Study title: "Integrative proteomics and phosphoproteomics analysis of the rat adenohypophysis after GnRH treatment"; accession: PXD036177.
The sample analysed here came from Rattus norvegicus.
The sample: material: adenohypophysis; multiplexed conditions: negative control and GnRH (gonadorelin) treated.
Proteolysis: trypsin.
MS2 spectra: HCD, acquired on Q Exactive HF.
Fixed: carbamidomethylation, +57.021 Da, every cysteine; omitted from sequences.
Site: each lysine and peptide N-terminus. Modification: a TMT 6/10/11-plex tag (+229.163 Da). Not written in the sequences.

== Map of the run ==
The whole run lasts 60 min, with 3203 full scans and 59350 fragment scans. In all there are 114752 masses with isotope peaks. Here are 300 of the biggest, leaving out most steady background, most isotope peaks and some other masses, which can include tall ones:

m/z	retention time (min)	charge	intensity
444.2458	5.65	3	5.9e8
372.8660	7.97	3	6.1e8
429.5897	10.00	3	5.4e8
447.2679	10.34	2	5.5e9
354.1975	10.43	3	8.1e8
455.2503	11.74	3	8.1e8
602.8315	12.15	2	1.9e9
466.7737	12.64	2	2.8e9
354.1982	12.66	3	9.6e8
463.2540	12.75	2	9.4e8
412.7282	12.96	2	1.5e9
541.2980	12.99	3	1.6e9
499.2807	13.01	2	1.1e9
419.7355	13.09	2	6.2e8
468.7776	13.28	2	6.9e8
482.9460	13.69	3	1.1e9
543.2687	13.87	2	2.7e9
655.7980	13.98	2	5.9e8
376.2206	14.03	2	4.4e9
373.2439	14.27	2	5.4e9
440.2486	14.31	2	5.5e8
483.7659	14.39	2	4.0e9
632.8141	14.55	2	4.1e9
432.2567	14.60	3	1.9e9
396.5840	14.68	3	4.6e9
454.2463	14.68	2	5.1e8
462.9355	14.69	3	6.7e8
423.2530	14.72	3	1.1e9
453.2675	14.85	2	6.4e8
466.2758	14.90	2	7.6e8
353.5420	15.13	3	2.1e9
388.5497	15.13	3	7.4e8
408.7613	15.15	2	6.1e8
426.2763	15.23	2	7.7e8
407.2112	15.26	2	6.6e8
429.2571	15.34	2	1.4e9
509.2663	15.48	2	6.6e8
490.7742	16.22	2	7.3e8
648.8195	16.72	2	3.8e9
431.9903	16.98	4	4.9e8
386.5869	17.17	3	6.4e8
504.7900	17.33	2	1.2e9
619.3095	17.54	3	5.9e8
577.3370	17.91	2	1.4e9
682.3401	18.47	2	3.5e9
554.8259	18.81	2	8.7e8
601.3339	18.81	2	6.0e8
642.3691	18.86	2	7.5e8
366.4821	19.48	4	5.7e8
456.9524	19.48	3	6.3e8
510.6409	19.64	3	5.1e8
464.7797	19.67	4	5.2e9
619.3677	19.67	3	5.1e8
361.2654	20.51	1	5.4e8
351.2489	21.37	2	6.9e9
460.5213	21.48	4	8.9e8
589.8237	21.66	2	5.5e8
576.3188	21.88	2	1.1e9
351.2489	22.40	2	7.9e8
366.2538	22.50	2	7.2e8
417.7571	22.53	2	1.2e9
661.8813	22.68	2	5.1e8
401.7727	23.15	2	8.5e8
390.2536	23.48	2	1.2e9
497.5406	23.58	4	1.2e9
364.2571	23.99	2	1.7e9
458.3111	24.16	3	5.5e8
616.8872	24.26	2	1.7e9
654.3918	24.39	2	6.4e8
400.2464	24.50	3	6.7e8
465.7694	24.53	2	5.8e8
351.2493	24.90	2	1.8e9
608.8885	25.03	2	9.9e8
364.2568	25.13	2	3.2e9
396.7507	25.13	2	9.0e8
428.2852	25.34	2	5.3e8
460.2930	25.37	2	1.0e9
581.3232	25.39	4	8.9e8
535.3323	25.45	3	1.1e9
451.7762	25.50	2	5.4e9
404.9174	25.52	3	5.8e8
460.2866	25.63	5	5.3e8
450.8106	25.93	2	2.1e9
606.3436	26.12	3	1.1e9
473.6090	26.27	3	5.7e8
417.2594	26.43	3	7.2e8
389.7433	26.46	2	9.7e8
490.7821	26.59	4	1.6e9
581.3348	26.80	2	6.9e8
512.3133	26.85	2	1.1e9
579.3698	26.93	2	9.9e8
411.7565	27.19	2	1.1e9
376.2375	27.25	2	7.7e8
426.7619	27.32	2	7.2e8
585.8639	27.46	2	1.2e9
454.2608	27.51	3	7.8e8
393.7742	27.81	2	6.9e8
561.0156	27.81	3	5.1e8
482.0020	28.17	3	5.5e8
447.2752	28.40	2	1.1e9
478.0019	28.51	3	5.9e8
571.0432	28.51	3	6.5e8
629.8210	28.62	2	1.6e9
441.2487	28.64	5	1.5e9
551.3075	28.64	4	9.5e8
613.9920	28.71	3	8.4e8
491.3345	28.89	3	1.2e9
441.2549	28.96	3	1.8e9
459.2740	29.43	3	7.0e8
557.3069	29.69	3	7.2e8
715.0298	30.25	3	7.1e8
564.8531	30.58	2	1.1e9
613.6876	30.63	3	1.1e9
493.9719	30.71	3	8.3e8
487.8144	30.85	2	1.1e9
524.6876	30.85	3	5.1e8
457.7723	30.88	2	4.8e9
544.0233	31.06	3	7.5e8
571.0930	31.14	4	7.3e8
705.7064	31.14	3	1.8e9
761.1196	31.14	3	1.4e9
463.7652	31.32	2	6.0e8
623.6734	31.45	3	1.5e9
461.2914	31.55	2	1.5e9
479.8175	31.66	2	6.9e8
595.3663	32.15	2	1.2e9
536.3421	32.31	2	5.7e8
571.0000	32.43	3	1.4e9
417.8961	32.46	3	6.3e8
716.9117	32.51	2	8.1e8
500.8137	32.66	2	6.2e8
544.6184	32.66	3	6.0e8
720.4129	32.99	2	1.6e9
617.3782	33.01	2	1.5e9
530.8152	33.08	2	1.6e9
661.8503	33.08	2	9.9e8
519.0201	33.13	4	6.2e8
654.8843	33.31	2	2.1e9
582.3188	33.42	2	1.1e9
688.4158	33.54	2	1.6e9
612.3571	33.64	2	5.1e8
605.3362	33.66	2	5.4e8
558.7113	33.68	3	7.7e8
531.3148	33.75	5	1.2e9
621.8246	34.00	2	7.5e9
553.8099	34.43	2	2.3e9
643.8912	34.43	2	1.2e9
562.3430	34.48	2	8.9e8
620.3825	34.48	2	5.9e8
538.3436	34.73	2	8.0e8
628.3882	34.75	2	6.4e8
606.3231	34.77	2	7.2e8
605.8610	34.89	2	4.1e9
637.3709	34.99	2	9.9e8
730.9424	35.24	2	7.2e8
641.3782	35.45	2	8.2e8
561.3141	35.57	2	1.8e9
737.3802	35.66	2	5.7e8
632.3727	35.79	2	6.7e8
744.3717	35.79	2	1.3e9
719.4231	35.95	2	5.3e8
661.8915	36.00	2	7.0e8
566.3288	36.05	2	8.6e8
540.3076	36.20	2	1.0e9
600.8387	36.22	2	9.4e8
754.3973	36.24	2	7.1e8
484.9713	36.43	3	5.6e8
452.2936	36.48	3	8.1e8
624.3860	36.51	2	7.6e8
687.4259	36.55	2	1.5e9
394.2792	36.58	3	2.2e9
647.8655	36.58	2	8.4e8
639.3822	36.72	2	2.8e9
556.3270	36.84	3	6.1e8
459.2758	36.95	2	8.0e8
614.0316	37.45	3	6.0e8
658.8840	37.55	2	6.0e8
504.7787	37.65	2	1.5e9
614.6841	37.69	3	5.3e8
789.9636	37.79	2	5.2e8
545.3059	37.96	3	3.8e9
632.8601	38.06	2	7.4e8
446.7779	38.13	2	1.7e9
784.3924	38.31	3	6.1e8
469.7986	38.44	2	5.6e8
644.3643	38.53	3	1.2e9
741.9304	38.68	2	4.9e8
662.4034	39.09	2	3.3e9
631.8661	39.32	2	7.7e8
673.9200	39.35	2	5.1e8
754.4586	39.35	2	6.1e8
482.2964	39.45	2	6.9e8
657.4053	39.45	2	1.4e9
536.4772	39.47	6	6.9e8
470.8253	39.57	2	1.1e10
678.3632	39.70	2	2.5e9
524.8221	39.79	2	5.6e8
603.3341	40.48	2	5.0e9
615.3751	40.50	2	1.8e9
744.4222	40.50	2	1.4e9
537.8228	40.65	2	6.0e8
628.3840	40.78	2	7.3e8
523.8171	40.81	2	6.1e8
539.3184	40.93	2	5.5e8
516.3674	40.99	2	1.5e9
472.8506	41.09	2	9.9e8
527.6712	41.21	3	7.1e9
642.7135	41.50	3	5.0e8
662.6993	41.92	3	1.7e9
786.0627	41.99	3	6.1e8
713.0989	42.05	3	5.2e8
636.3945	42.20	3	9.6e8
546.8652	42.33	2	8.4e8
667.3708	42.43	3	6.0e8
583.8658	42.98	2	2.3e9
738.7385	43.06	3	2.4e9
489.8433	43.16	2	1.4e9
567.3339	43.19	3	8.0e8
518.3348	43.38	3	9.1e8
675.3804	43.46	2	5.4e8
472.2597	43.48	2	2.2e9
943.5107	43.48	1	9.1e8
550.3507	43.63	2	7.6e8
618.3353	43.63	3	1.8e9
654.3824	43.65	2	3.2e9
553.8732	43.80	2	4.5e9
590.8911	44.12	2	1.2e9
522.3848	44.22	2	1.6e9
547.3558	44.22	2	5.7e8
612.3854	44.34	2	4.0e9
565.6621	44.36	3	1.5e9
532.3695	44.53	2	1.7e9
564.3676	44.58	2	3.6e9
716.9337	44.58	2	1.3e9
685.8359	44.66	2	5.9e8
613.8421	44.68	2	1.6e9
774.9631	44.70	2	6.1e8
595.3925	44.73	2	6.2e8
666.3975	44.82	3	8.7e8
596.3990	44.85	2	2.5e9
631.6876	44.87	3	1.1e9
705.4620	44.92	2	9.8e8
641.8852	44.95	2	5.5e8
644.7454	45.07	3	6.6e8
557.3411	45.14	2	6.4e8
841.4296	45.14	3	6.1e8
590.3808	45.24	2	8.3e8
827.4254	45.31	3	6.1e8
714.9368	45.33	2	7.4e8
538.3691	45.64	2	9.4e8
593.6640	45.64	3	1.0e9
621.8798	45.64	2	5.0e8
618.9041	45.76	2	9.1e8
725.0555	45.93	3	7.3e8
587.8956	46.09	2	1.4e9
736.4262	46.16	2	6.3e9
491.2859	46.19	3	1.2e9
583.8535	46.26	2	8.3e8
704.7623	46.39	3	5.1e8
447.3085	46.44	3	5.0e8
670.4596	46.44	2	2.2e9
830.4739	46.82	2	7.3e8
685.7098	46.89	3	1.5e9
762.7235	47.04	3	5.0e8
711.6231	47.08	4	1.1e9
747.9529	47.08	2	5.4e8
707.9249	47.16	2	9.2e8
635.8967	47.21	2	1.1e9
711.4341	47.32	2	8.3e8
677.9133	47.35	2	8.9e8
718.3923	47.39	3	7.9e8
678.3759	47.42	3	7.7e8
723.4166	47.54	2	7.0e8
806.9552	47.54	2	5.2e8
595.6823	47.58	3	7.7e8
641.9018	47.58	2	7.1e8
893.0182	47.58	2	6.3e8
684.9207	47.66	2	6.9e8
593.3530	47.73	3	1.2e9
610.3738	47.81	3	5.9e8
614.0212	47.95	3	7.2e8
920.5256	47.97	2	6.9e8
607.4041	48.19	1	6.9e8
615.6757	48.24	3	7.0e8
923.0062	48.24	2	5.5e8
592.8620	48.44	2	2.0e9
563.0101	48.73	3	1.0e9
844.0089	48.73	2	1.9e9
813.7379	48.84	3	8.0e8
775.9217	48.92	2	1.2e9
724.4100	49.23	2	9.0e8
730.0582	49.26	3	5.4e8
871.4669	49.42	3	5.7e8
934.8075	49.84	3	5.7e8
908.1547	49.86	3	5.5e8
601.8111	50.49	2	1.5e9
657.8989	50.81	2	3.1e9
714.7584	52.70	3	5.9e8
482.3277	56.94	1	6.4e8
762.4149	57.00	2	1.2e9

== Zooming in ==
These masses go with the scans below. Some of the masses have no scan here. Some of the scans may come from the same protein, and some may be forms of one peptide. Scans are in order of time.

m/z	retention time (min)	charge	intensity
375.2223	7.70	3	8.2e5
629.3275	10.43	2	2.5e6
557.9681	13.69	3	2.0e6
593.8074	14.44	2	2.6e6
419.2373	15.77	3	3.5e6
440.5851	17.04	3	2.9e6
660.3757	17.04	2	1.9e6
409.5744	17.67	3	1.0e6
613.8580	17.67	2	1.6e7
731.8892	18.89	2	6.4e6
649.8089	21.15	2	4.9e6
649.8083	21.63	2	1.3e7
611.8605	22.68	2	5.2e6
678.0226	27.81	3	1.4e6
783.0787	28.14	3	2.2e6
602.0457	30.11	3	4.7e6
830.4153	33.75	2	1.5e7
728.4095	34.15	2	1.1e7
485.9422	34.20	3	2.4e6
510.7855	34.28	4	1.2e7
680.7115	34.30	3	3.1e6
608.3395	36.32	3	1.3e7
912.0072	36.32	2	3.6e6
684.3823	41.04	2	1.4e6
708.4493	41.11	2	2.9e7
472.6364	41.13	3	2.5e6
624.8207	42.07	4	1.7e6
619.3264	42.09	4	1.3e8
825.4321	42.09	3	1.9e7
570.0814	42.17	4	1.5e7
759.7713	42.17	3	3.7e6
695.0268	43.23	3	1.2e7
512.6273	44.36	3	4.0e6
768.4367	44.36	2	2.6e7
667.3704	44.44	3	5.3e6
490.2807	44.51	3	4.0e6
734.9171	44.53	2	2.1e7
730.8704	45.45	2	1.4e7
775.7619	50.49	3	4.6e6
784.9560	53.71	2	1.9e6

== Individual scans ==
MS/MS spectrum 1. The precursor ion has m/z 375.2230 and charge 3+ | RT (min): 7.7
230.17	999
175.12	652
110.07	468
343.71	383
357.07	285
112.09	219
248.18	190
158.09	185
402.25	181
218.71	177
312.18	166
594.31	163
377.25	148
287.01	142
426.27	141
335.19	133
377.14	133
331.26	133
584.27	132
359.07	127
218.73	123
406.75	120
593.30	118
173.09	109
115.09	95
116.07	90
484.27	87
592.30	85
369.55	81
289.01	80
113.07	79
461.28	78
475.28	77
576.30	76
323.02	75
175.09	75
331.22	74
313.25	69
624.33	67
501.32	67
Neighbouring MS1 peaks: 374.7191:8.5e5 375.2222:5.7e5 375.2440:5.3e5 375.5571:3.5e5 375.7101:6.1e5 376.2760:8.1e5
Identified fragments: 175.12 -> y1 | 312.18 -> y2 | 406.75 -> b5++ | 475.28 -> b6++ | 158.09 -> y1-NH3 | 369.55 -> p-NH3+++ | 110.07 -> immonium H | 112.09 -> immonium R-NH3 | 230.17 -> intact tag
Possible identities:
1. RPSLEHR (confidence 75%)
Source protein: Fibroblast growth factor receptor substrate 2 (Frs2, A0A8I6A9E6), if the peptide is right

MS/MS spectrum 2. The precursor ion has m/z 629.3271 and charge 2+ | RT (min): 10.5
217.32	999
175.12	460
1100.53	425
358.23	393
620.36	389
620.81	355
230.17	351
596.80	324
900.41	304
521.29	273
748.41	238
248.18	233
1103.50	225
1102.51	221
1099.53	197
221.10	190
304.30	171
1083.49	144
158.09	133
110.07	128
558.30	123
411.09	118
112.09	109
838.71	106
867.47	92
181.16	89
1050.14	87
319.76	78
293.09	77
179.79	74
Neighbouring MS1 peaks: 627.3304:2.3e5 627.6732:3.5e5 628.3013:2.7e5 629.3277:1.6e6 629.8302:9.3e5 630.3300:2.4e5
Identified fragments: no assignments
Possible identities: no confident match

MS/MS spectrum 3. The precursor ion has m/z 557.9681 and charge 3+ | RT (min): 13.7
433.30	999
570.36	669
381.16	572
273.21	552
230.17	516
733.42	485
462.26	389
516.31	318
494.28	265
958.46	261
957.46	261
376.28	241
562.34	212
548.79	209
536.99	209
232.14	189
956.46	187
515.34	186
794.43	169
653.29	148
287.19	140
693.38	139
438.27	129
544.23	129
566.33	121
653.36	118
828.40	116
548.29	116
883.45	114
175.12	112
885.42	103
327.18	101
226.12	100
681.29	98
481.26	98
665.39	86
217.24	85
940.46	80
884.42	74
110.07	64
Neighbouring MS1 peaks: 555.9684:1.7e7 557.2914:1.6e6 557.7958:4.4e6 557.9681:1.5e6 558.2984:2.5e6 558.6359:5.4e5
Identified fragments: 376.28 -> y1 | 433.30 -> y2 | 562.34 -> y3 | 693.38 -> y4 | 794.43 -> y5 | 438.27 -> b2 | 566.33 -> b3 | 653.36 -> b4 | 327.18 -> b4++ | 481.26 -> b7-H2O++ | 273.21 -> a1 | 110.07 -> immonium H | 230.17 -> intact tag
Possible identities:
1. AHQSPQTMEGK (confidence 99%)
Source protein: Protein phosphatase 6, regulatory subunit 1 (Ppp6r1, A0ABK0LTU6)

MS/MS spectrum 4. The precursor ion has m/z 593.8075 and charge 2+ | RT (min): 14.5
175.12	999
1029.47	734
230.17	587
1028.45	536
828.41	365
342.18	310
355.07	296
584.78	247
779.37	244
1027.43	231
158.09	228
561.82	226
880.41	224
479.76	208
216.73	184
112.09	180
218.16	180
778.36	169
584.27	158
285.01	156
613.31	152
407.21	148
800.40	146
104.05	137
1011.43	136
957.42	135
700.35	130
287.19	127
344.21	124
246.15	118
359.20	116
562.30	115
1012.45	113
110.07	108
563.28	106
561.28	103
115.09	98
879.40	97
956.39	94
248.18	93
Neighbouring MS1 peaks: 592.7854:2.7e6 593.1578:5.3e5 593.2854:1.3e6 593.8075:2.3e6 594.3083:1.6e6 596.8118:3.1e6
Identified fragments: 175.12 -> y1 | 359.20 -> y3 | 287.19 -> b1 | 613.31 -> b3 | 700.35 -> b4 | 828.41 -> b5 | 158.09 -> y1-NH3 | 342.18 -> y3-NH3 | 800.40 -> a5 | 112.09 -> immonium R-NH3 | 230.17 -> intact tag
Possible identities:
1. GYYSQPSR (confidence 99%)
Source protein: Tight junction protein 2 (Tjp2, A0ABK0LFN1)

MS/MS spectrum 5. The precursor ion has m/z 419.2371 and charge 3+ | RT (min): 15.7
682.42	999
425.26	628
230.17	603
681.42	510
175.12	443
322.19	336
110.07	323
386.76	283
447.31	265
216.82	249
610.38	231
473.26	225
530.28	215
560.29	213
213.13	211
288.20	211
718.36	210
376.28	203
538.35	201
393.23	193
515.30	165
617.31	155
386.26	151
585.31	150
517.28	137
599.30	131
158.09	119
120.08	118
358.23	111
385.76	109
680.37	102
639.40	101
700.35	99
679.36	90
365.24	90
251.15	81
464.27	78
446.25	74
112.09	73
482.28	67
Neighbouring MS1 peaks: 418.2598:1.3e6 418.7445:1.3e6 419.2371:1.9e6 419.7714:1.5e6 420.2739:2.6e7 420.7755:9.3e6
Identified fragments: 175.12 -> y1 | 288.20 -> y2 | 425.26 -> y3 | 213.13 -> y3++ | 538.35 -> y4 | 639.40 -> y5 | 358.23 -> b1 | 473.26 -> b2 | 530.28 -> b3 | 617.31 -> b4 | 718.36 -> b5 | 158.09 -> y1-NH3 | 599.30 -> b4-H2O | 700.35 -> b5-H2O | 110.07 -> immonium H | 112.09 -> immonium R-NH3 | 230.17 -> intact tag
Possible identities:
1. QDGSTIHIR (confidence 99%)
Source protein: Mitochondrial ribosomal protein L55 (Mrpl55, A0A8I5ZK26)

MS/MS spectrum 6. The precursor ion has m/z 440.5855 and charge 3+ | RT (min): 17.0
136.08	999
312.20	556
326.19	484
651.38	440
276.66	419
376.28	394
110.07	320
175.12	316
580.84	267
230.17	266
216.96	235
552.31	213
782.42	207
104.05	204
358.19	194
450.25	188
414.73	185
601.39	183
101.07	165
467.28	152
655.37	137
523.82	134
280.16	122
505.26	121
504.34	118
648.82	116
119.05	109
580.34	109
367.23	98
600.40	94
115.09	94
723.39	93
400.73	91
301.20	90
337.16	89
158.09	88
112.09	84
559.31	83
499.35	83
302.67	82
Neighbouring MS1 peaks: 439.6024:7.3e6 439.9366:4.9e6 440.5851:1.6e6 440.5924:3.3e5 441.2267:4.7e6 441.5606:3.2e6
Identified fragments: 376.28 -> y1 | 504.34 -> y2 | 601.39 -> y3 | 301.20 -> y3++ | 505.26 -> b2 | 655.37 -> b4-CH4SO | 101.07 -> immonium Q | 104.05 -> immonium M | 230.17 -> intact tag
Possible identities:
1. M[Oxidation]QVDPQK (confidence 90%)
Source protein: Solute carrier family 25 member 3 (Slc25a3, P16036)

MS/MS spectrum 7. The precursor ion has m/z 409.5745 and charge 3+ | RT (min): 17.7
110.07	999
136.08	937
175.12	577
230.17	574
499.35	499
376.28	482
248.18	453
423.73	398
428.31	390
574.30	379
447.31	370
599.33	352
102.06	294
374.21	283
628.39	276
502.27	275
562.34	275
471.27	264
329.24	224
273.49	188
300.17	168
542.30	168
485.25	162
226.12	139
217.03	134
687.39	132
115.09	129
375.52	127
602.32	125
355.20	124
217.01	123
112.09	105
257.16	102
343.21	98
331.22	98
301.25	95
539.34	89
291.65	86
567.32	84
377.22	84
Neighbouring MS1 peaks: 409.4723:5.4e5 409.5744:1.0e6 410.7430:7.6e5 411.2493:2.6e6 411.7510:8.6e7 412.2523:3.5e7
Identified fragments: 175.12 -> y1 | 374.21 -> y3 | 502.27 -> y4 | 599.33 -> y5 | 300.17 -> y5++ | 329.24 -> b1 | 428.31 -> b2 | 499.35 -> b3 | 628.39 -> b4 | 485.25 -> y4-NH3 | 291.65 -> y5-NH3++ | 301.25 -> a1 | 102.06 -> immonium E | 112.09 -> immonium R-NH3 | 230.17 -> intact tag
Possible identities:
1. VVAEPQAQR (confidence 99%)
Source protein: La ribonucleoprotein 4B (Larp4b, A0A0G2K4I2)
Probable second peptide in the scan: SEAGLAGAPAR (3+), giving 343.21 -> y3 | 471.27 -> y5 | 542.30 -> y6 | 574.30 -> b4 | 687.39 -> b5

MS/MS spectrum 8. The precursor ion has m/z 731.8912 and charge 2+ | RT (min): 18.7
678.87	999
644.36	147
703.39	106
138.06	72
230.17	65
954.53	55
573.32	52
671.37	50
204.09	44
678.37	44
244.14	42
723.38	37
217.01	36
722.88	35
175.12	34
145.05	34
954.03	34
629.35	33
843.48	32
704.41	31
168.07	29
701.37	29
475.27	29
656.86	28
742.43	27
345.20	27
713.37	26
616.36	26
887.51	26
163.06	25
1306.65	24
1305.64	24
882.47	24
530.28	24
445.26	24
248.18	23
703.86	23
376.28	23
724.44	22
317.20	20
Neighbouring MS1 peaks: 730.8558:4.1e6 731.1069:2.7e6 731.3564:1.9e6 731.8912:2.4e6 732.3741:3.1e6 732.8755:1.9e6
Identified fragments: 175.12 -> y1 | 345.20 -> b1 | 530.28 -> b3 | 629.35 -> b4 | 742.43 -> b5 | 843.48 -> b6 | 244.14 -> y2-H2O | 317.20 -> a1 | 722.88 -> p-H2O++ | 723.38 -> p-NH3++ | 230.17 -> intact tag
Possible identities:
1. DNAVITPSSSSR (confidence 90%)
Source protein: Sidekick cell adhesion molecule 1 (Sdk1, A0A8I6A427)

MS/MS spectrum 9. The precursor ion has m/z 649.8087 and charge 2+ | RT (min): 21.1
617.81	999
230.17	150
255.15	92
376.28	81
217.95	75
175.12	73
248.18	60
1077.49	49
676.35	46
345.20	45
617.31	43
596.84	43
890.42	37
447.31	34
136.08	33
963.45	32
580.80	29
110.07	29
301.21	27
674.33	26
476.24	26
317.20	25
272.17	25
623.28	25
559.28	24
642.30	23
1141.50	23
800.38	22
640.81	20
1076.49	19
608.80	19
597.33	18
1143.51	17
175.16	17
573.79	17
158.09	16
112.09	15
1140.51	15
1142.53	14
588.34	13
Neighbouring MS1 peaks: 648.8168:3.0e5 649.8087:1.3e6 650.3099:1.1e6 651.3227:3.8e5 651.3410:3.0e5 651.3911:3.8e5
Identified fragments: 175.12 -> y1 | 272.17 -> y2 | 676.35 -> y6 | 345.20 -> b1 | 476.24 -> b2 | 623.28 -> b3 | 158.09 -> y1-NH3 | 255.15 -> y2-NH3 | 890.42 -> y8-CH4SO | 559.28 -> b3-CH4SO | 800.38 -> b6-CH4SO | 963.45 -> b7-CH4SO | 317.20 -> a1 | 617.81 -> p-CH4SO++ | 640.81 -> p-H2O++ | 112.09 -> immonium R-NH3 | 136.08 -> immonium Y | 230.17 -> intact tag
Possible identities:
1. DMM[Oxidation]PGSYPR (confidence 95%)
Source protein: NADH dehydrogenase [ubiquinone] 1 beta subcomplex subunit 8, mitochondrial (Ndufb8, B2RYS8)

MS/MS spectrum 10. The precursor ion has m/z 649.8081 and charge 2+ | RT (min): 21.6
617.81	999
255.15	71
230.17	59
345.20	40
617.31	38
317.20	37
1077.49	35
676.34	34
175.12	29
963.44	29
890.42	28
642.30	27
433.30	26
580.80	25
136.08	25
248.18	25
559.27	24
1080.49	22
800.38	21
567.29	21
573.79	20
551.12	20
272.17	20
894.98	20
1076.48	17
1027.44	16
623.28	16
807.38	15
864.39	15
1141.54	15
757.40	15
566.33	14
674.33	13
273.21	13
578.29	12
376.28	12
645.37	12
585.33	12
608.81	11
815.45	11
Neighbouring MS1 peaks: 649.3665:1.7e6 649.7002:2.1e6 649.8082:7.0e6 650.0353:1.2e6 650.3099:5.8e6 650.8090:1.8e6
The same precursor as scan 9. A modification may sit on another residue here, which would move the fragments between the two sites. Recurring here: scan 9's b1, b3, y1, y2 and y6.
Identified fragments: 175.12 -> y1 | 272.17 -> y2 | 676.34 -> y6 | 807.38 -> y7 | 345.20 -> b1 | 623.28 -> b3 | 864.39 -> b6 | 1027.44 -> b7 | 255.15 -> y2-NH3 | 890.42 -> y8-CH4SO | 559.27 -> b3-CH4SO | 800.38 -> b6-CH4SO | 963.44 -> b7-CH4SO | 317.20 -> a1 | 617.81 -> p-CH4SO++ | 136.08 -> immonium Y | 230.17 -> intact tag
Possible identities:
1. DM[Oxidation]MPGSYPR (confidence 95%)
Source protein: NADH dehydrogenase [ubiquinone] 1 beta subcomplex subunit 8, mitochondrial (Ndufb8, B2RYS8)

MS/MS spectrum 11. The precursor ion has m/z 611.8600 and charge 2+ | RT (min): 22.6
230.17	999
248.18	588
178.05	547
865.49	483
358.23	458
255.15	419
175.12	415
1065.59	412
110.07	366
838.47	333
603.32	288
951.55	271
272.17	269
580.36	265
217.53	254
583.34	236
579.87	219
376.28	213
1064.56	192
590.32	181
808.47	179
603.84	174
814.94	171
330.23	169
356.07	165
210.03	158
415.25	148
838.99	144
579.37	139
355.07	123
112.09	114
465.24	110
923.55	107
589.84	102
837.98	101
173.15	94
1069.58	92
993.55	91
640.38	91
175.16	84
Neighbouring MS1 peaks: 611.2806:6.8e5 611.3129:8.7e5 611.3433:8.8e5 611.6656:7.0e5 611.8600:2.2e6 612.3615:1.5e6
Identified fragments: 175.12 -> y1 | 272.17 -> y2 | 640.38 -> y6 | 808.47 -> y8 | 865.49 -> y9 | 358.23 -> b1 | 415.25 -> b2 | 583.34 -> b4 | 838.47 -> b7 | 951.55 -> b8 | 255.15 -> y2-NH3 | 330.23 -> a1 | 923.55 -> a8 | 112.09 -> immonium R-NH3 | 230.17 -> intact tag
Possible identities:
1. QGPAPTGLPR (confidence 99%)
Source protein: Serine/threonine-protein kinase MRCK beta (Cdc42bpb, Q7TT49)

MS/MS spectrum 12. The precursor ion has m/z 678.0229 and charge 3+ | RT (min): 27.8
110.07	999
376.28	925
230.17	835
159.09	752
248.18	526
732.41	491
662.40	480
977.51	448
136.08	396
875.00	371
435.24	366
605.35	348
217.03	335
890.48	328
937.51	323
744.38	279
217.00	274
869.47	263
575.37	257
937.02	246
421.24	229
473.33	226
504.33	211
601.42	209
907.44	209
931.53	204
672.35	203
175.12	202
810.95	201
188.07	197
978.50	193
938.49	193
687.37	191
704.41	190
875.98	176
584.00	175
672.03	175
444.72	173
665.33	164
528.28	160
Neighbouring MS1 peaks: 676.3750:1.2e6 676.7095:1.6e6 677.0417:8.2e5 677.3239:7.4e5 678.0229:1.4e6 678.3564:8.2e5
Identified fragments: 376.28 -> y1 | 605.35 -> y3 | 704.41 -> y4 | 890.48 -> y6 | 977.51 -> y7 | 732.41 -> b6 | 869.47 -> b7 | 435.24 -> b7++ | 528.28 -> b8++ | 672.03 -> p-H2O+++ | 672.35 -> p-NH3+++ | 110.07 -> immonium H | 159.09 -> immonium W | 230.17 -> intact tag
Possible identities:
1. SGLSTGHWSGEVNDK (confidence 99%)
Source protein: Alpha-(1,6)-fucosyltransferase (Fut8, Q6EV76)

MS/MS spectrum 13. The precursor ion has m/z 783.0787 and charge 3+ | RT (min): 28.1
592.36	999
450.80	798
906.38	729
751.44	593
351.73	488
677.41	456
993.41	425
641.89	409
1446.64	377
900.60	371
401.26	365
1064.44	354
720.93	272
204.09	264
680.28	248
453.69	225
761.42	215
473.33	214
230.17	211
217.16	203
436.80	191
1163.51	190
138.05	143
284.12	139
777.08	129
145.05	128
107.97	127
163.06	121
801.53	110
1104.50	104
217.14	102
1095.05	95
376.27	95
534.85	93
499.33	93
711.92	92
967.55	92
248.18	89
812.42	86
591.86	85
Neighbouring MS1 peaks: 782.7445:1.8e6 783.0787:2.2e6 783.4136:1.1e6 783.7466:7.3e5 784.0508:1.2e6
Identified fragments: 680.28 -> y6 | 906.38 -> y8 | 453.69 -> y8++ | 993.41 -> y9 | 1064.44 -> y10 | 1163.51 -> y11 | 1446.64 -> y14 | 351.73 -> b2++ | 801.53 -> b3 | 401.26 -> b3++ | 900.60 -> b4 | 450.80 -> b4++ | 499.33 -> b5++ | 534.85 -> b6++ | 592.36 -> b7++ | 641.89 -> b8++ | 677.41 -> b9++ | 720.93 -> b10++ | 711.92 -> b10-H2O++ | 777.08 -> p-NH3+++ | 284.12 -> internal PAD | 230.17 -> intact tag
Possible identities:
1. KDVVPADVASPESGSCNR selected as M+1 (confidence 99%)
Source protein: RCG26835 (rCG_26835, A6HPI6)

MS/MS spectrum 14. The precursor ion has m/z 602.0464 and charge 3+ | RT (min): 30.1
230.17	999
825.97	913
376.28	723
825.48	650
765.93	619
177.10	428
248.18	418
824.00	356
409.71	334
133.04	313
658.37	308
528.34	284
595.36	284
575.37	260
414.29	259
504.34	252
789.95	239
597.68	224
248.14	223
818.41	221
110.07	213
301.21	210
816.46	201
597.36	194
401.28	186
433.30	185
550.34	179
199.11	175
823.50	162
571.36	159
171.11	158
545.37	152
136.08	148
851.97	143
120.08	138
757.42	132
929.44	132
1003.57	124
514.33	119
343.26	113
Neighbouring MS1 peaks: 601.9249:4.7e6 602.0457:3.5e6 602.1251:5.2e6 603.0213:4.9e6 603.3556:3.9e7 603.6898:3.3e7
Identified fragments: 376.28 -> y1 | 550.34 -> y3 | 1003.57 -> y7 | 401.28 -> b3++ | 514.33 -> b5++ | 571.36 -> b6++ | 230.17 -> intact tag
Possible identities:
1. TKLPENLSSK (confidence 90%)
Source protein: N-acetylglucosamine-1-phosphotransferase subunits alpha/beta (Gnptab, D3ZKE0)

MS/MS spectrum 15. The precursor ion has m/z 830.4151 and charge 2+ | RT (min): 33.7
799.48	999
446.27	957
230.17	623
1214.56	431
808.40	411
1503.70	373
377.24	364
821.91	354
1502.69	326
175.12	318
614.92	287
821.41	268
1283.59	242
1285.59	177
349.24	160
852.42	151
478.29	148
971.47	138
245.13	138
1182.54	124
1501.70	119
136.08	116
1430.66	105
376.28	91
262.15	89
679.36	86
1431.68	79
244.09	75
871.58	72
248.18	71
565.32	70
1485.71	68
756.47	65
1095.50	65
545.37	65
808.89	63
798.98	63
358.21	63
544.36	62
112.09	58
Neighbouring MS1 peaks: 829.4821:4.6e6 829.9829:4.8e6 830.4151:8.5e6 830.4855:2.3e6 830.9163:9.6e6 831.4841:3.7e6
Identified fragments: 175.12 -> y1 | 262.15 -> y2 | 446.27 -> y4 | 852.42 -> y7 | 1095.50 -> y9 | 1182.54 -> y10 | 1283.59 -> y11 | 377.24 -> b1 | 478.29 -> b2 | 565.32 -> b3 | 679.36 -> b4 | 808.40 -> b5 | 971.47 -> b6 | 1214.56 -> b8 | 1285.59 -> b9 | 1485.71 -> b11 | 245.13 -> y2-NH3 | 358.21 -> y3-NH3 | 349.24 -> a1 | 821.41 -> p-H2O++ | 821.91 -> p-NH3++ | 244.09 -> internal NE | 112.09 -> immonium R-NH3 | 136.08 -> immonium Y | 230.17 -> intact tag
Possible identities:
1. FTSNEYQDALSR (confidence 99%)
Source protein: N-acetylgalactosamine-6-sulfatase (Galns, Q32KJ6)

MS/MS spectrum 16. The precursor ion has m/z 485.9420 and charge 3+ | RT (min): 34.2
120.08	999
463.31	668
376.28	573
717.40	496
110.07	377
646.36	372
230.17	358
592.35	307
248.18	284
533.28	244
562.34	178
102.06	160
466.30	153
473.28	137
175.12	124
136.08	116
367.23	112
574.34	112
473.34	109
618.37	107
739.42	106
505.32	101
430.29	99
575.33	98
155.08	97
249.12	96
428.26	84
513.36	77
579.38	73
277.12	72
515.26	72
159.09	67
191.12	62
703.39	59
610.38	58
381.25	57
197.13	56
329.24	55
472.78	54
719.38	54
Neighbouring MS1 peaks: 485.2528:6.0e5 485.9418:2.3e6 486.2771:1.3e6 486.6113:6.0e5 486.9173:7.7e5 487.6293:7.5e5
Identified fragments: 376.28 -> y1 | 463.31 -> y2 | 592.35 -> y3 | 739.42 -> y4 | 533.28 -> b3 | 646.36 -> b4 | 717.40 -> b5 | 574.34 -> y3-H2O | 515.26 -> b3-H2O | 249.12 -> internal FE-CO | 277.12 -> internal FE | 102.06 -> immonium E | 120.08 -> immonium F | 230.17 -> intact tag
Possible identities:
1. DTSLAFESK (confidence 99%)
Source protein: Serine/threonine-protein kinase MRCK beta (Cdc42bpb, Q7TT49)

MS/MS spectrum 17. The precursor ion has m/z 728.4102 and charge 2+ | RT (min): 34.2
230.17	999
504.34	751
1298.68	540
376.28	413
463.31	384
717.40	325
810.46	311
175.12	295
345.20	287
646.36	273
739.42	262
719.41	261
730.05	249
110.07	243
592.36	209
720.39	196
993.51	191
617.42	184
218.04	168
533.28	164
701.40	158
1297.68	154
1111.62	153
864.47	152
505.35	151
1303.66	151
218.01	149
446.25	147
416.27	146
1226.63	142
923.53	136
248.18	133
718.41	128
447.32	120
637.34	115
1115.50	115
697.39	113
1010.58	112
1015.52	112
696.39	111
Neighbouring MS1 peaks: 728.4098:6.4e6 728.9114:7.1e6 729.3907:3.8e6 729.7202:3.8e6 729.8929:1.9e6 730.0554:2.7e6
The same neutral mass as scan 16, at another charge and at about the same time. Shared peaks include scan 16's b3, b4, b5, y1, y2, y3 and y4.
Identified fragments: 376.28 -> y1 | 463.31 -> y2 | 592.36 -> y3 | 739.42 -> y4 | 810.46 -> y5 | 1010.58 -> y7 | 1111.62 -> y8 | 345.20 -> b1 | 446.25 -> b2 | 533.28 -> b3 | 646.36 -> b4 | 717.40 -> b5 | 864.47 -> b6 | 993.51 -> b7 | 719.41 -> p-H2O++ | 230.17 -> intact tag
Possible identities:
1. DTSLAFESK (confidence 99%)
Source protein: Serine/threonine-protein kinase MRCK beta (Cdc42bpb, Q7TT49)

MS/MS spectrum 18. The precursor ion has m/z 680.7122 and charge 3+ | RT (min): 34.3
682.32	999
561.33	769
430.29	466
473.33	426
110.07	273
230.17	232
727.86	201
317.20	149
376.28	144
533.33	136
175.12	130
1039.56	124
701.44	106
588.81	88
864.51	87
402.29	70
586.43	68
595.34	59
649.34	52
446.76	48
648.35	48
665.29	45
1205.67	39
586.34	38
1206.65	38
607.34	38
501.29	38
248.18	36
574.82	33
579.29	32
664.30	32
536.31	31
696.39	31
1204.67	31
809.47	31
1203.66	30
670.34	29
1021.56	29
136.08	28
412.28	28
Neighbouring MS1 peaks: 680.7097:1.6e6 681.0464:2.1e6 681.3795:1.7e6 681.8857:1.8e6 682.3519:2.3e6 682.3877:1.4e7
Identified fragments: 376.28 -> y1 | 473.33 -> y2 | 701.44 -> y4 | 864.51 -> y5 | 501.29 -> y6++ | 595.34 -> b3 | 696.39 -> b4 | 809.47 -> b5 | 1039.56 -> b7 | 588.81 -> b8++ | 670.34 -> b9++ | 727.86 -> b10++ | 446.76 -> b6-H2O++ | 1021.56 -> b7-H2O | 110.07 -> immonium H | 136.08 -> immonium Y | 230.17 -> intact tag
Possible identities:
1. HLDTLTEHYDIPK (confidence 99%)
Source protein: Protein FAM32A (Fam32a, B2RYG1)

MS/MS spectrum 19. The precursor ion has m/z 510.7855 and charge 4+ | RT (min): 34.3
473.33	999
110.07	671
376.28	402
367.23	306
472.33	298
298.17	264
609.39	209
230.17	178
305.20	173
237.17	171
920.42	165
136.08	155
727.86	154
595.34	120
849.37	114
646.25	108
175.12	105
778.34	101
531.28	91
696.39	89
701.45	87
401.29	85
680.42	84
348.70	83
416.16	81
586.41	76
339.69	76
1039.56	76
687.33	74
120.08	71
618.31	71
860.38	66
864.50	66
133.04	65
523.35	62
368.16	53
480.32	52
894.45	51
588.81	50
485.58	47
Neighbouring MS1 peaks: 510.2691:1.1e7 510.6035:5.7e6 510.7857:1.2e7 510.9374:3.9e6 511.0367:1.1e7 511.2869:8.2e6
The same neutral mass as scan 18, at another charge and at about the same time. Recurring here: scan 18's b4, b7, b8++, b10++, y1, y2, y4 and y5.
Identified fragments: 376.28 -> y1 | 473.33 -> y2 | 237.17 -> y2++ | 586.41 -> y3 | 701.45 -> y4 | 864.50 -> y5 | 367.23 -> b1 | 480.32 -> b2 | 595.34 -> b3 | 298.17 -> b3++ | 696.39 -> b4 | 348.70 -> b4++ | 1039.56 -> b7 | 588.81 -> b8++ | 727.86 -> b10++ | 485.58 -> b10+++ | 339.69 -> b4-H2O++ | 368.16 -> internal TEH | 416.16 -> internal HYD | 110.07 -> immonium H | 136.08 -> immonium Y | 230.17 -> intact tag
Possible identities:
1. HLDTLTEHYDIPK (confidence 99%)
Source protein: Protein FAM32A (Fam32a, B2RYG1)
Probable second peptide in the scan: WDSCAAHAILR (3+), giving 175.12 -> y1 | 401.29 -> y3 | 472.33 -> y4 | 531.28 -> b2 | 609.39 -> y5 | 618.31 -> b3 | 680.42 -> y6 | 778.34 -> b4 | 849.37 -> b5 | 920.42 -> b6

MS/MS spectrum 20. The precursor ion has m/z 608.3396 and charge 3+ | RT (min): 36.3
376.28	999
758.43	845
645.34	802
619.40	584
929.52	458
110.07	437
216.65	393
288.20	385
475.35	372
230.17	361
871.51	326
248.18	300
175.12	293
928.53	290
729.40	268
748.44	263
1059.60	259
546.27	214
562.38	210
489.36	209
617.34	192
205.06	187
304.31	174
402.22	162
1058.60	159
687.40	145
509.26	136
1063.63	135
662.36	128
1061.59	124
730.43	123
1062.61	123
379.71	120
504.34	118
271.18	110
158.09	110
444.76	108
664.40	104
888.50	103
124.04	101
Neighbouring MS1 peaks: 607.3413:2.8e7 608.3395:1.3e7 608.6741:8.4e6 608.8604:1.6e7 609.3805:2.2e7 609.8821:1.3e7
Identified fragments: 376.28 -> y1 | 475.35 -> y2 | 562.38 -> y3 | 619.40 -> y4 | 748.44 -> y5 | 546.27 -> b3 | 645.34 -> b4 | 758.43 -> b5 | 871.51 -> b6 | 928.53 -> b7 | 730.43 -> y5-H2O | 888.50 -> y7-CH4SO | 687.40 -> y11-H2O++ | 617.34 -> a4 | 205.06 -> internal GM[Oxidation] | 230.17 -> intact tag
Possible identities:
1. SDNVLLGM[Oxidation]EGSVK (confidence 99%)
Source protein: Serine/threonine-protein kinase PAK 2 (Pak2, Q64303)

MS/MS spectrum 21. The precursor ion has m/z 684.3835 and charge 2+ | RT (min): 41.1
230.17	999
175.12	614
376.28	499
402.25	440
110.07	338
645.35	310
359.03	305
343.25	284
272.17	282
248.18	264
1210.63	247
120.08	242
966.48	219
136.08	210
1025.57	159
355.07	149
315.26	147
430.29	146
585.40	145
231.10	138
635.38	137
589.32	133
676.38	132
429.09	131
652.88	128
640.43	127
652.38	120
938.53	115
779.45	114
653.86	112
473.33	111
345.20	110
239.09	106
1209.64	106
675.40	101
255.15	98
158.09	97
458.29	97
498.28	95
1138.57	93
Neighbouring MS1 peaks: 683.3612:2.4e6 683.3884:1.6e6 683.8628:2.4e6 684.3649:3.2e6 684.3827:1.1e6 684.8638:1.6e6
Identified fragments: 175.12 -> y1 | 272.17 -> y2 | 779.45 -> y7 | 345.20 -> b1 | 589.32 -> b3 | 158.09 -> y1-NH3 | 255.15 -> y2-NH3 | 230.17 -> intact tag
Possible identities:
1. DMLPIAPEPR (confidence 90%)
Source protein: Phosphatidylinositol-3,5-bisphosphate 3-phosphatase MTMR3 (Mtmr3, Q5PQT2)

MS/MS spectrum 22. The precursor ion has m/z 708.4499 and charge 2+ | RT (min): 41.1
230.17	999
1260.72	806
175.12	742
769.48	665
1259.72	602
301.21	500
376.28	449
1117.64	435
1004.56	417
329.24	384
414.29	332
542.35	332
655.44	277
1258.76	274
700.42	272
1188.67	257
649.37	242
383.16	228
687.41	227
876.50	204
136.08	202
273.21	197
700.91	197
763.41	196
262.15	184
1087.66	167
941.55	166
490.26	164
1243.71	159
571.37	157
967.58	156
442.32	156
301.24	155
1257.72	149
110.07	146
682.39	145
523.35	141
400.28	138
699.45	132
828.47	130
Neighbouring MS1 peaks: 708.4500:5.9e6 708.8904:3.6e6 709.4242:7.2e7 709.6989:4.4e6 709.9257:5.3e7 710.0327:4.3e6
Identified fragments: 376.28 -> y1 | 1087.66 -> y7 | 329.24 -> b1 | 442.32 -> b2 | 571.37 -> b3 | 700.42 -> b4 | 828.47 -> b5 | 941.55 -> b6 | 682.39 -> b4-H2O | 301.24 -> a1 | 699.45 -> p-H2O++ | 230.17 -> intact tag
Possible identities:
1. VLEEQLVK (confidence 99%)
Source protein: Alpha-(1,6)-fucosyltransferase (Fut8, Q6EV76)
Probable second peptide in the scan: AIQLNPTYIR (2+), giving 175.12 -> y1 | 414.29 -> b2 | 542.35 -> b3 | 649.37 -> y5 | 655.44 -> b4 | 763.41 -> y6 | 769.48 -> b5 | 876.50 -> y7 | 967.58 -> b7 | 1004.56 -> y8 | 1117.64 -> y9

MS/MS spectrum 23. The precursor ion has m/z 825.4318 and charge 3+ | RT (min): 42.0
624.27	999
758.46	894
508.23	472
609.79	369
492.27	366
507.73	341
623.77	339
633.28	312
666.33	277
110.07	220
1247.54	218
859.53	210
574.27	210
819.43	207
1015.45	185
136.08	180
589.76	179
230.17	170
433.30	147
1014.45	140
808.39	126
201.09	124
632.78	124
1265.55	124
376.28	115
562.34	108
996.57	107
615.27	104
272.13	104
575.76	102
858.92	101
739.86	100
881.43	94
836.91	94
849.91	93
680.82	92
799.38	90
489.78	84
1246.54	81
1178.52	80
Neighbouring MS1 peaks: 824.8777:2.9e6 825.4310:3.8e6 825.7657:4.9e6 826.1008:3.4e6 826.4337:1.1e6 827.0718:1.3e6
Identified fragments: 376.28 -> y1 | 433.30 -> y2 | 562.34 -> y3 | 758.46 -> y5 | 996.57 -> y7 | 492.27 -> b2 | 881.43 -> b5 | 574.27 -> b7++ | 609.79 -> b8++ | 666.33 -> b9++ | 739.86 -> b10++ | 808.39 -> b11++ | 858.92 -> b12++ | 489.78 -> y7-H2O++ | 799.38 -> b11-H2O++ | 849.91 -> b12-H2O++ | 819.43 -> p-H2O+++ | 201.09 -> internal EA | 110.07 -> immonium H | 136.08 -> immonium Y | 230.17 -> intact tag
Possible identities:
1. FDPYEHEALFHTPVEGK (confidence 99%)
Source protein: GrpE protein homolog 1, mitochondrial (Grpel1, P97576)

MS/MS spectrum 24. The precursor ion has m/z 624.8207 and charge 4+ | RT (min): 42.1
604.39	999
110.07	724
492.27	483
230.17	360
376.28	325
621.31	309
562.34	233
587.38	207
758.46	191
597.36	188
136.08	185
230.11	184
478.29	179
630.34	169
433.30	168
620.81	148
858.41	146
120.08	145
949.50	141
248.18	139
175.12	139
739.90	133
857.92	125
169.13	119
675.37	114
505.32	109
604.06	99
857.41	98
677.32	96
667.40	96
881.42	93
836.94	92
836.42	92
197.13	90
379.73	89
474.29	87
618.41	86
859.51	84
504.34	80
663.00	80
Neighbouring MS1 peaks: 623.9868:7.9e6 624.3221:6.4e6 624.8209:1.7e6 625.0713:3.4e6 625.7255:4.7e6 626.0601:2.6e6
Compared with scan 23, this peptide measures about 21.98 Da heavier. Recurring here: scan 23's b2, b5, y1, y2, y3 and y5. Shifted by that mass, divided by the ion's charge: that scan's b9++ to 677.32.
Identified fragments: 376.28 -> y1 | 433.30 -> y2 | 562.34 -> y3 | 758.46 -> y5 | 379.73 -> y5++ | 859.51 -> y6 | 739.90 -> y11++ | 492.27 -> b2 | 881.42 -> b5 | 677.32 -> b9++ | 110.07 -> immonium H | 120.08 -> immonium F | 136.08 -> immonium Y | 230.17 -> intact tag
Possible identities:
1. FDPYEHEALFHTPVEGK and a sodium ion in place of a proton (+21.982 Da), position not fixed by the fragments (confidence 90%)
Source protein: GrpE protein homolog 1, mitochondrial (Grpel1, P97576)

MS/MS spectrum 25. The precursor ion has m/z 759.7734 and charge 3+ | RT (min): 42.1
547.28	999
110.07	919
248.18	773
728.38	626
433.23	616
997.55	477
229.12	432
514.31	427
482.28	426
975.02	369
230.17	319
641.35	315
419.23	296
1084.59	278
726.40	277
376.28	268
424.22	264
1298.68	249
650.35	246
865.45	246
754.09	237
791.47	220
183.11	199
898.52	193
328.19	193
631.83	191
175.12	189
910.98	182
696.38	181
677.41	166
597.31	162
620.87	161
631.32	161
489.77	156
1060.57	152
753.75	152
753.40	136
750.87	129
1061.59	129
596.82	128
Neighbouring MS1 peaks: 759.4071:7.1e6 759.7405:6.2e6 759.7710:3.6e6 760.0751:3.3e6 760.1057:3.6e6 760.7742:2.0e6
Identified fragments: 175.12 -> y1 | 482.28 -> y4 | 597.31 -> y5 | 696.38 -> y6 | 514.31 -> b5++ | 620.87 -> b7++ | 677.41 -> b8++ | 791.47 -> b10++ | 898.52 -> b12++ | 754.09 -> p-NH3+++ | 328.19 -> internal LDV | 110.07 -> immonium H | 230.17 -> intact tag
Possible identities:
1. DIKPDNVLLDVN[Deamidated]GHIR (confidence 90%)
Source protein: Serine/threonine-protein kinase MRCK beta (Cdc42bpb, Q7TT49)

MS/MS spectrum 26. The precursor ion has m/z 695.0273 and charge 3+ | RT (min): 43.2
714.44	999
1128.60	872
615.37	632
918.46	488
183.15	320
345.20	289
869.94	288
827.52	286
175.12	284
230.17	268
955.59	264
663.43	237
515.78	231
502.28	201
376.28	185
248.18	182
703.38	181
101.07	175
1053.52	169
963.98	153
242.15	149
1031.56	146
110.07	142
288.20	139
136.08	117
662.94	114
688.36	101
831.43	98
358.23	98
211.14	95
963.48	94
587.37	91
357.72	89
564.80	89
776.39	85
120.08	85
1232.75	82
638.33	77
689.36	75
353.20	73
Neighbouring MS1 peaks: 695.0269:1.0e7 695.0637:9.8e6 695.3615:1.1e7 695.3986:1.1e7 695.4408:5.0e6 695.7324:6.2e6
Identified fragments: 175.12 -> y1 | 1053.52 -> y8 | 869.94 -> y14++ | 345.20 -> b1 | 353.20 -> b4++ | 515.78 -> b7++ | 638.33 -> b9++ | 776.39 -> b11++ | 688.36 -> b4-NH3 | 689.36 -> p-NH3+++ | 101.07 -> immonium Q | 120.08 -> immonium F | 136.08 -> immonium Y | 230.17 -> intact tag
Possible identities:
1. N[Deamidated]GFRPLDMNLYTQQR (confidence 75%)
Source protein: La ribonucleoprotein 4B (Larp4b, A0A0G2K4I2), if the peptide is right

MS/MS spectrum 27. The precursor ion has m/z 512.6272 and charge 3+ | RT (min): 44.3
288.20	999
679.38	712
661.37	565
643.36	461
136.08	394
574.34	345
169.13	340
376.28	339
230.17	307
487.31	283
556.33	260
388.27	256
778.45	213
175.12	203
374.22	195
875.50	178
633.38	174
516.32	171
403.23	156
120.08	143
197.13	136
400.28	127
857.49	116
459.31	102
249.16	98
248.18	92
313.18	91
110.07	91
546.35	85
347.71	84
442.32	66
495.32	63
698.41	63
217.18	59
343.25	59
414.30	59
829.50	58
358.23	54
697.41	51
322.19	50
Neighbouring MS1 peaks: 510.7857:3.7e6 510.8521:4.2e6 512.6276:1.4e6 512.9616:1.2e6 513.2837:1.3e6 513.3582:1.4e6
Identified fragments: 175.12 -> y1 | 288.20 -> y2 | 403.23 -> y3 | 516.32 -> y4 | 679.38 -> y5 | 778.45 -> y6 | 875.50 -> y7 | 374.22 -> b2 | 487.31 -> b3 | 574.34 -> b4 | 661.37 -> b5 | 857.49 -> b7 | 556.33 -> b4-H2O | 643.36 -> b5-H2O | 459.31 -> a3 | 546.35 -> a4 | 633.38 -> a5 | 829.50 -> a7 | 169.13 -> internal PV-CO | 197.13 -> internal PV | 136.08 -> immonium Y | 230.17 -> intact tag
Possible identities:
1. SGLSSPVYIDLR (confidence 99%)
Source protein: Uridine 5'-monophosphate synthase (Umps, A0ABK0M2N2)

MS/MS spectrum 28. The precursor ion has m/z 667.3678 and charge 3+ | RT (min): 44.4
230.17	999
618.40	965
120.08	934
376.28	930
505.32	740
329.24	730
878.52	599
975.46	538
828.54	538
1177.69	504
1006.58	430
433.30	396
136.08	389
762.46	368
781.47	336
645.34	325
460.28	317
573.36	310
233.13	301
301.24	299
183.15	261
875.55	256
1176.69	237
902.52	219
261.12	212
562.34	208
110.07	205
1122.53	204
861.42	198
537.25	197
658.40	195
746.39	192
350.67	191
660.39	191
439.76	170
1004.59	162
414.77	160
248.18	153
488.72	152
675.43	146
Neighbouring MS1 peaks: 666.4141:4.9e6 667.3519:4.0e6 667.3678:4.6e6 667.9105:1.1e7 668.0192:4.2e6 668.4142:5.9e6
Identified fragments: 376.28 -> y1 | 505.32 -> y2 | 618.40 -> y3 | 828.54 -> y5 | 414.77 -> y5++ | 350.67 -> b4++ | 488.72 -> b6++ | 537.25 -> b7++ | 110.07 -> immonium H | 120.08 -> immonium F | 230.17 -> intact tag
Possible identities:
1. M[Oxidation]HDAFEPVPILEK (confidence 99%)
Source protein: RCG26835 (rCG_26835, A6HPI6)
Probable second peptide in the scan: VMLSLEGK (2+), giving 433.30 -> y2 | 460.28 -> b2 | 562.34 -> y3 | 573.36 -> b3 | 660.39 -> b4 | 675.43 -> y4 | 762.46 -> y5 | 875.55 -> y6 | 902.52 -> b6 | 1006.58 -> y7

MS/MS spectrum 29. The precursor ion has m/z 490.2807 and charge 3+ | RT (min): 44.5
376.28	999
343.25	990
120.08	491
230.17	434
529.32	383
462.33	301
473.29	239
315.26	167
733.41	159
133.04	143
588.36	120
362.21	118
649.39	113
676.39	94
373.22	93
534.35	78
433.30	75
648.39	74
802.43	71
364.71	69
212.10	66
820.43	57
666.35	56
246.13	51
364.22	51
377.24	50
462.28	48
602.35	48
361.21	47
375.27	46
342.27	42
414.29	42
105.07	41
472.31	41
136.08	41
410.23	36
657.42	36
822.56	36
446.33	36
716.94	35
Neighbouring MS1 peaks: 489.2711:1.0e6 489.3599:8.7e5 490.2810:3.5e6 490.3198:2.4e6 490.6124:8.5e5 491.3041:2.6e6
Identified fragments: 376.28 -> y1 | 649.39 -> y3 | 343.25 -> b1 | 414.29 -> b2 | 529.32 -> b3 | 676.39 -> b4 | 733.41 -> b5 | 802.43 -> b6-H2O | 315.26 -> a1 | 648.39 -> a4 | 120.08 -> immonium F | 133.04 -> immonium C(cam) | 230.17 -> intact tag
Possible identities:
1. LADFGSCLK (confidence 99%)
Source protein: Serine/threonine-protein kinase MRCK beta (Cdc42bpb, Q7TT49) (or a close relative)

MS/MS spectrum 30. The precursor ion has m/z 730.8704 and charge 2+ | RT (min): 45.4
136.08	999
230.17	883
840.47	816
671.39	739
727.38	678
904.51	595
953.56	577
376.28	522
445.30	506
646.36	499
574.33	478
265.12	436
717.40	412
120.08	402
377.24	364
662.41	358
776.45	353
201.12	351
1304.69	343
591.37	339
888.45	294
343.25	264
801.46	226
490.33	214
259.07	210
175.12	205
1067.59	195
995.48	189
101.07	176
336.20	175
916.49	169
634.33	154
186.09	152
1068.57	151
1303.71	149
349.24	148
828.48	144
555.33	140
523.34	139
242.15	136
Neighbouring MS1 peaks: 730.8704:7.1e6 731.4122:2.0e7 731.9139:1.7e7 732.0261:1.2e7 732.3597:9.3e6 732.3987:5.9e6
Identified fragments: 265.12 -> y2 | 377.24 -> b1 | 490.33 -> b2 | 591.37 -> b3 | 662.41 -> b4 | 776.45 -> b5 | 904.51 -> b6 | 1067.59 -> b7 | 201.12 -> y2-CH4SO | 349.24 -> a1 | 101.07 -> immonium Q | 120.08 -> immonium F | 136.08 -> immonium Y | 230.17 -> intact tag
Possible identities:
1. FITANQYEM[Oxidation]V (confidence 99%)
Source protein: Tetraspanin (Tspan7, A0A9K3Y7X8)

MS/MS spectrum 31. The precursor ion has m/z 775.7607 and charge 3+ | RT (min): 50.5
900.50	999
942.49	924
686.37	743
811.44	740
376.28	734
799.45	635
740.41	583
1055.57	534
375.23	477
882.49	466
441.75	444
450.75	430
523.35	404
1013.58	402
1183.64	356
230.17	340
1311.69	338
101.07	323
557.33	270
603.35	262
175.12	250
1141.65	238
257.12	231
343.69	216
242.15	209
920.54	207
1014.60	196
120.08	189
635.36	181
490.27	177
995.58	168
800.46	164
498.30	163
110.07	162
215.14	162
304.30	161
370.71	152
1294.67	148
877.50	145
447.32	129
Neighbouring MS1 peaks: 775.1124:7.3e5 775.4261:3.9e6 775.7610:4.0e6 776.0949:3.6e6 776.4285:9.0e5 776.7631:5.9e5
Identified fragments: 175.12 -> y1 | 375.23 -> y3 | 490.27 -> y4 | 603.35 -> y5 | 740.41 -> y6 | 370.71 -> y6++ | 811.44 -> y7 | 942.49 -> y8 | 1055.57 -> y9 | 1183.64 -> y10 | 1311.69 -> y11 | 557.33 -> b3 | 686.37 -> b4 | 799.45 -> b5 | 900.50 -> b6 | 1013.58 -> b7 | 1141.65 -> b8 | 1294.67 -> y11-NH3 | 882.49 -> b6-H2O | 995.58 -> b7-H2O | 215.14 -> internal IT | 242.15 -> internal IQ | 257.12 -> internal QQ | 101.07 -> immonium Q | 110.07 -> immonium H | 230.17 -> intact tag
Possible identities:
1. AQQEITIQQLMAHLDSIR selected as M+1 (confidence 99%)
Source protein: Coiled-coil domain-containing protein 90B, mitochondrial (Ccdc90b, Q4V897)

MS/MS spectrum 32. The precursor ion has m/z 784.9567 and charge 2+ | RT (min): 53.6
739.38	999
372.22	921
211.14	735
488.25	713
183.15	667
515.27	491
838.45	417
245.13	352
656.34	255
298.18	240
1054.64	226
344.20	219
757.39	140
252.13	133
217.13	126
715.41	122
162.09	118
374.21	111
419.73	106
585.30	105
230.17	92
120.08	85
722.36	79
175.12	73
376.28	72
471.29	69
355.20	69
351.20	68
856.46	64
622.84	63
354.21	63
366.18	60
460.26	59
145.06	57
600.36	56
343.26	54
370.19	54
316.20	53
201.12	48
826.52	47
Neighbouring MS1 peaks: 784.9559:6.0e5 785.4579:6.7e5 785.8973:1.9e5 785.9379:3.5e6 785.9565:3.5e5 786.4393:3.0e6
Identified fragments: 175.12 -> y1 | 515.27 -> y4 | 856.46 -> y7 | 343.26 -> b1 | 600.36 -> b3 | 826.52 -> b5 | 1054.64 -> b7 | 419.73 -> y7-H2O++ | 230.17 -> intact tag
Possible identities:
1. LEQLLLDGPWR (confidence 99%)
Source protein: Serine/threonine-protein kinase MRCK beta (Cdc42bpb, Q7TT49)

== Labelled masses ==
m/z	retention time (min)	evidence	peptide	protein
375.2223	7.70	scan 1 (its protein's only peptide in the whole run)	RPSLEHR (uncertain)	Frs2, if the peptide is right (rests on one peptide)
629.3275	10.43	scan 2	unknown	-
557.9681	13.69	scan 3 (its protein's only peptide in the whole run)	AHQSPQTMEGK	Ppp6r1 (rests on one peptide)
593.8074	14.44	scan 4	GYYSQPSR	Tjp2
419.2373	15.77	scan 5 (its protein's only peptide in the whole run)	QDGSTIHIR	Mrpl55 (rests on one peptide)
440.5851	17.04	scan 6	M[Oxidation]QVDPQK	Slc25a3
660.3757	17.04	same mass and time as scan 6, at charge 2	M[Oxidation]QVDPQK	Slc25a3
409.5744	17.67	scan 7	VVAEPQAQR	Larp4b
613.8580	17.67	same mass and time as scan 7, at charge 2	VVAEPQAQR	Larp4b
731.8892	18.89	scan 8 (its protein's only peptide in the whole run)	DNAVITPSSSSR	Sdk1 (rests on one peptide)
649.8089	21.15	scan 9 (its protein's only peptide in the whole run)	DMM[Oxidation]PGSYPR	Ndufb8 (rests on one peptide)
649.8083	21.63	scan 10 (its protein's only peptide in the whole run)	DM[Oxidation]MPGSYPR	Ndufb8 (rests on one peptide)
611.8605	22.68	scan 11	QGPAPTGLPR	Cdc42bpb
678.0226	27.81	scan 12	SGLSTGHWSGEVNDK	Fut8
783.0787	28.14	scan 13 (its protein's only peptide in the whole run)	KDVVPADVASPESGSCNR selected as M+1	RCG26835 (A6HPI6) (rests on one peptide)
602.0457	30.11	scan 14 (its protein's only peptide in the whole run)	TKLPENLSSK	Gnptab (rests on one peptide)
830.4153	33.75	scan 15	FTSNEYQDALSR	Galns
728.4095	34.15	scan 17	DTSLAFESK	Cdc42bpb
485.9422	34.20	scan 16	DTSLAFESK	Cdc42bpb
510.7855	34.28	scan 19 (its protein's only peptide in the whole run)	HLDTLTEHYDIPK	Fam32a (rests on one peptide)
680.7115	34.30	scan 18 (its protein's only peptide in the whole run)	HLDTLTEHYDIPK	Fam32a (rests on one peptide)
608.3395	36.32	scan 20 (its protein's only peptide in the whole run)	SDNVLLGM[Oxidation]EGSVK	Pak2 (rests on one peptide)
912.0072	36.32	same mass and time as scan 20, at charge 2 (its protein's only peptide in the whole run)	SDNVLLGM[Oxidation]EGSVK	Pak2 (rests on one peptide)
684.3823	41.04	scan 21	DMLPIAPEPR	Mtmr3
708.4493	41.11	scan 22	VLEEQLVK	Fut8
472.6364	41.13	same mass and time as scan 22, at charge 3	VLEEQLVK	Fut8
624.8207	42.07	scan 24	FDPYEHEALFHTPVEGK with a sodium ion in place of a proton (+21.982 Da) (unlocalised)	Grpel1
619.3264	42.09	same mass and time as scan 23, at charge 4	FDPYEHEALFHTPVEGK	Grpel1
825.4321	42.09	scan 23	FDPYEHEALFHTPVEGK	Grpel1
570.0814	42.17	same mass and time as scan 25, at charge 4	DIKPDNVLLDVN[Deamidated]GHIR	Cdc42bpb
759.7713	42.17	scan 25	DIKPDNVLLDVN[Deamidated]GHIR	Cdc42bpb
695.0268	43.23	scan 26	N[Deamidated]GFRPLDMNLYTQQR (uncertain)	Larp4b, if the peptide is right
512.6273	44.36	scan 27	SGLSSPVYIDLR	Umps
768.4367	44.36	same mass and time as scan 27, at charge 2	SGLSSPVYIDLR	Umps
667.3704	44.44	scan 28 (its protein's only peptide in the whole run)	M[Oxidation]HDAFEPVPILEK	RCG26835 (A6HPI6) (rests on one peptide)
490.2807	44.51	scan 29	LADFGSCLK	Cdc42bpb (or a close relative)
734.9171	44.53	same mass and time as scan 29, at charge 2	LADFGSCLK	Cdc42bpb (or a close relative)
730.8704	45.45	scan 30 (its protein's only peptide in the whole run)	FITANQYEM[Oxidation]V	Tspan7 (rests on one peptide)
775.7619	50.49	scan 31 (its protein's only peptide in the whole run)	AQQEITIQQLMAHLDSIR selected as M+1	Ccdc90b (rests on one peptide)
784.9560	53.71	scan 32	LEQLLLDGPWR	Cdc42bpb

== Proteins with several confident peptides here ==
- Scans 11, 16, 17, 25, 29 and 32: 5 peptides of Serine/threonine-protein kinase MRCK beta (Cdc42bpb, Q7TT49). These scans cover residues 10-20, 200-224, 902-910 and 1622-1631 of its 1713 residues. 1 of the peptides could also come from a close relative.
- Scans 12 and 22: 2 peptides of Alpha-(1,6)-fucosyltransferase (Fut8, Q6EV76). These scans cover residues 85-92 and 270-284 of its 575 residues.
- Scans 13 and 28: 2 peptides of RCG26835 (rCG_26835, A6HPI6). These scans cover residues 1-13 and 44-61 of its 503 residues.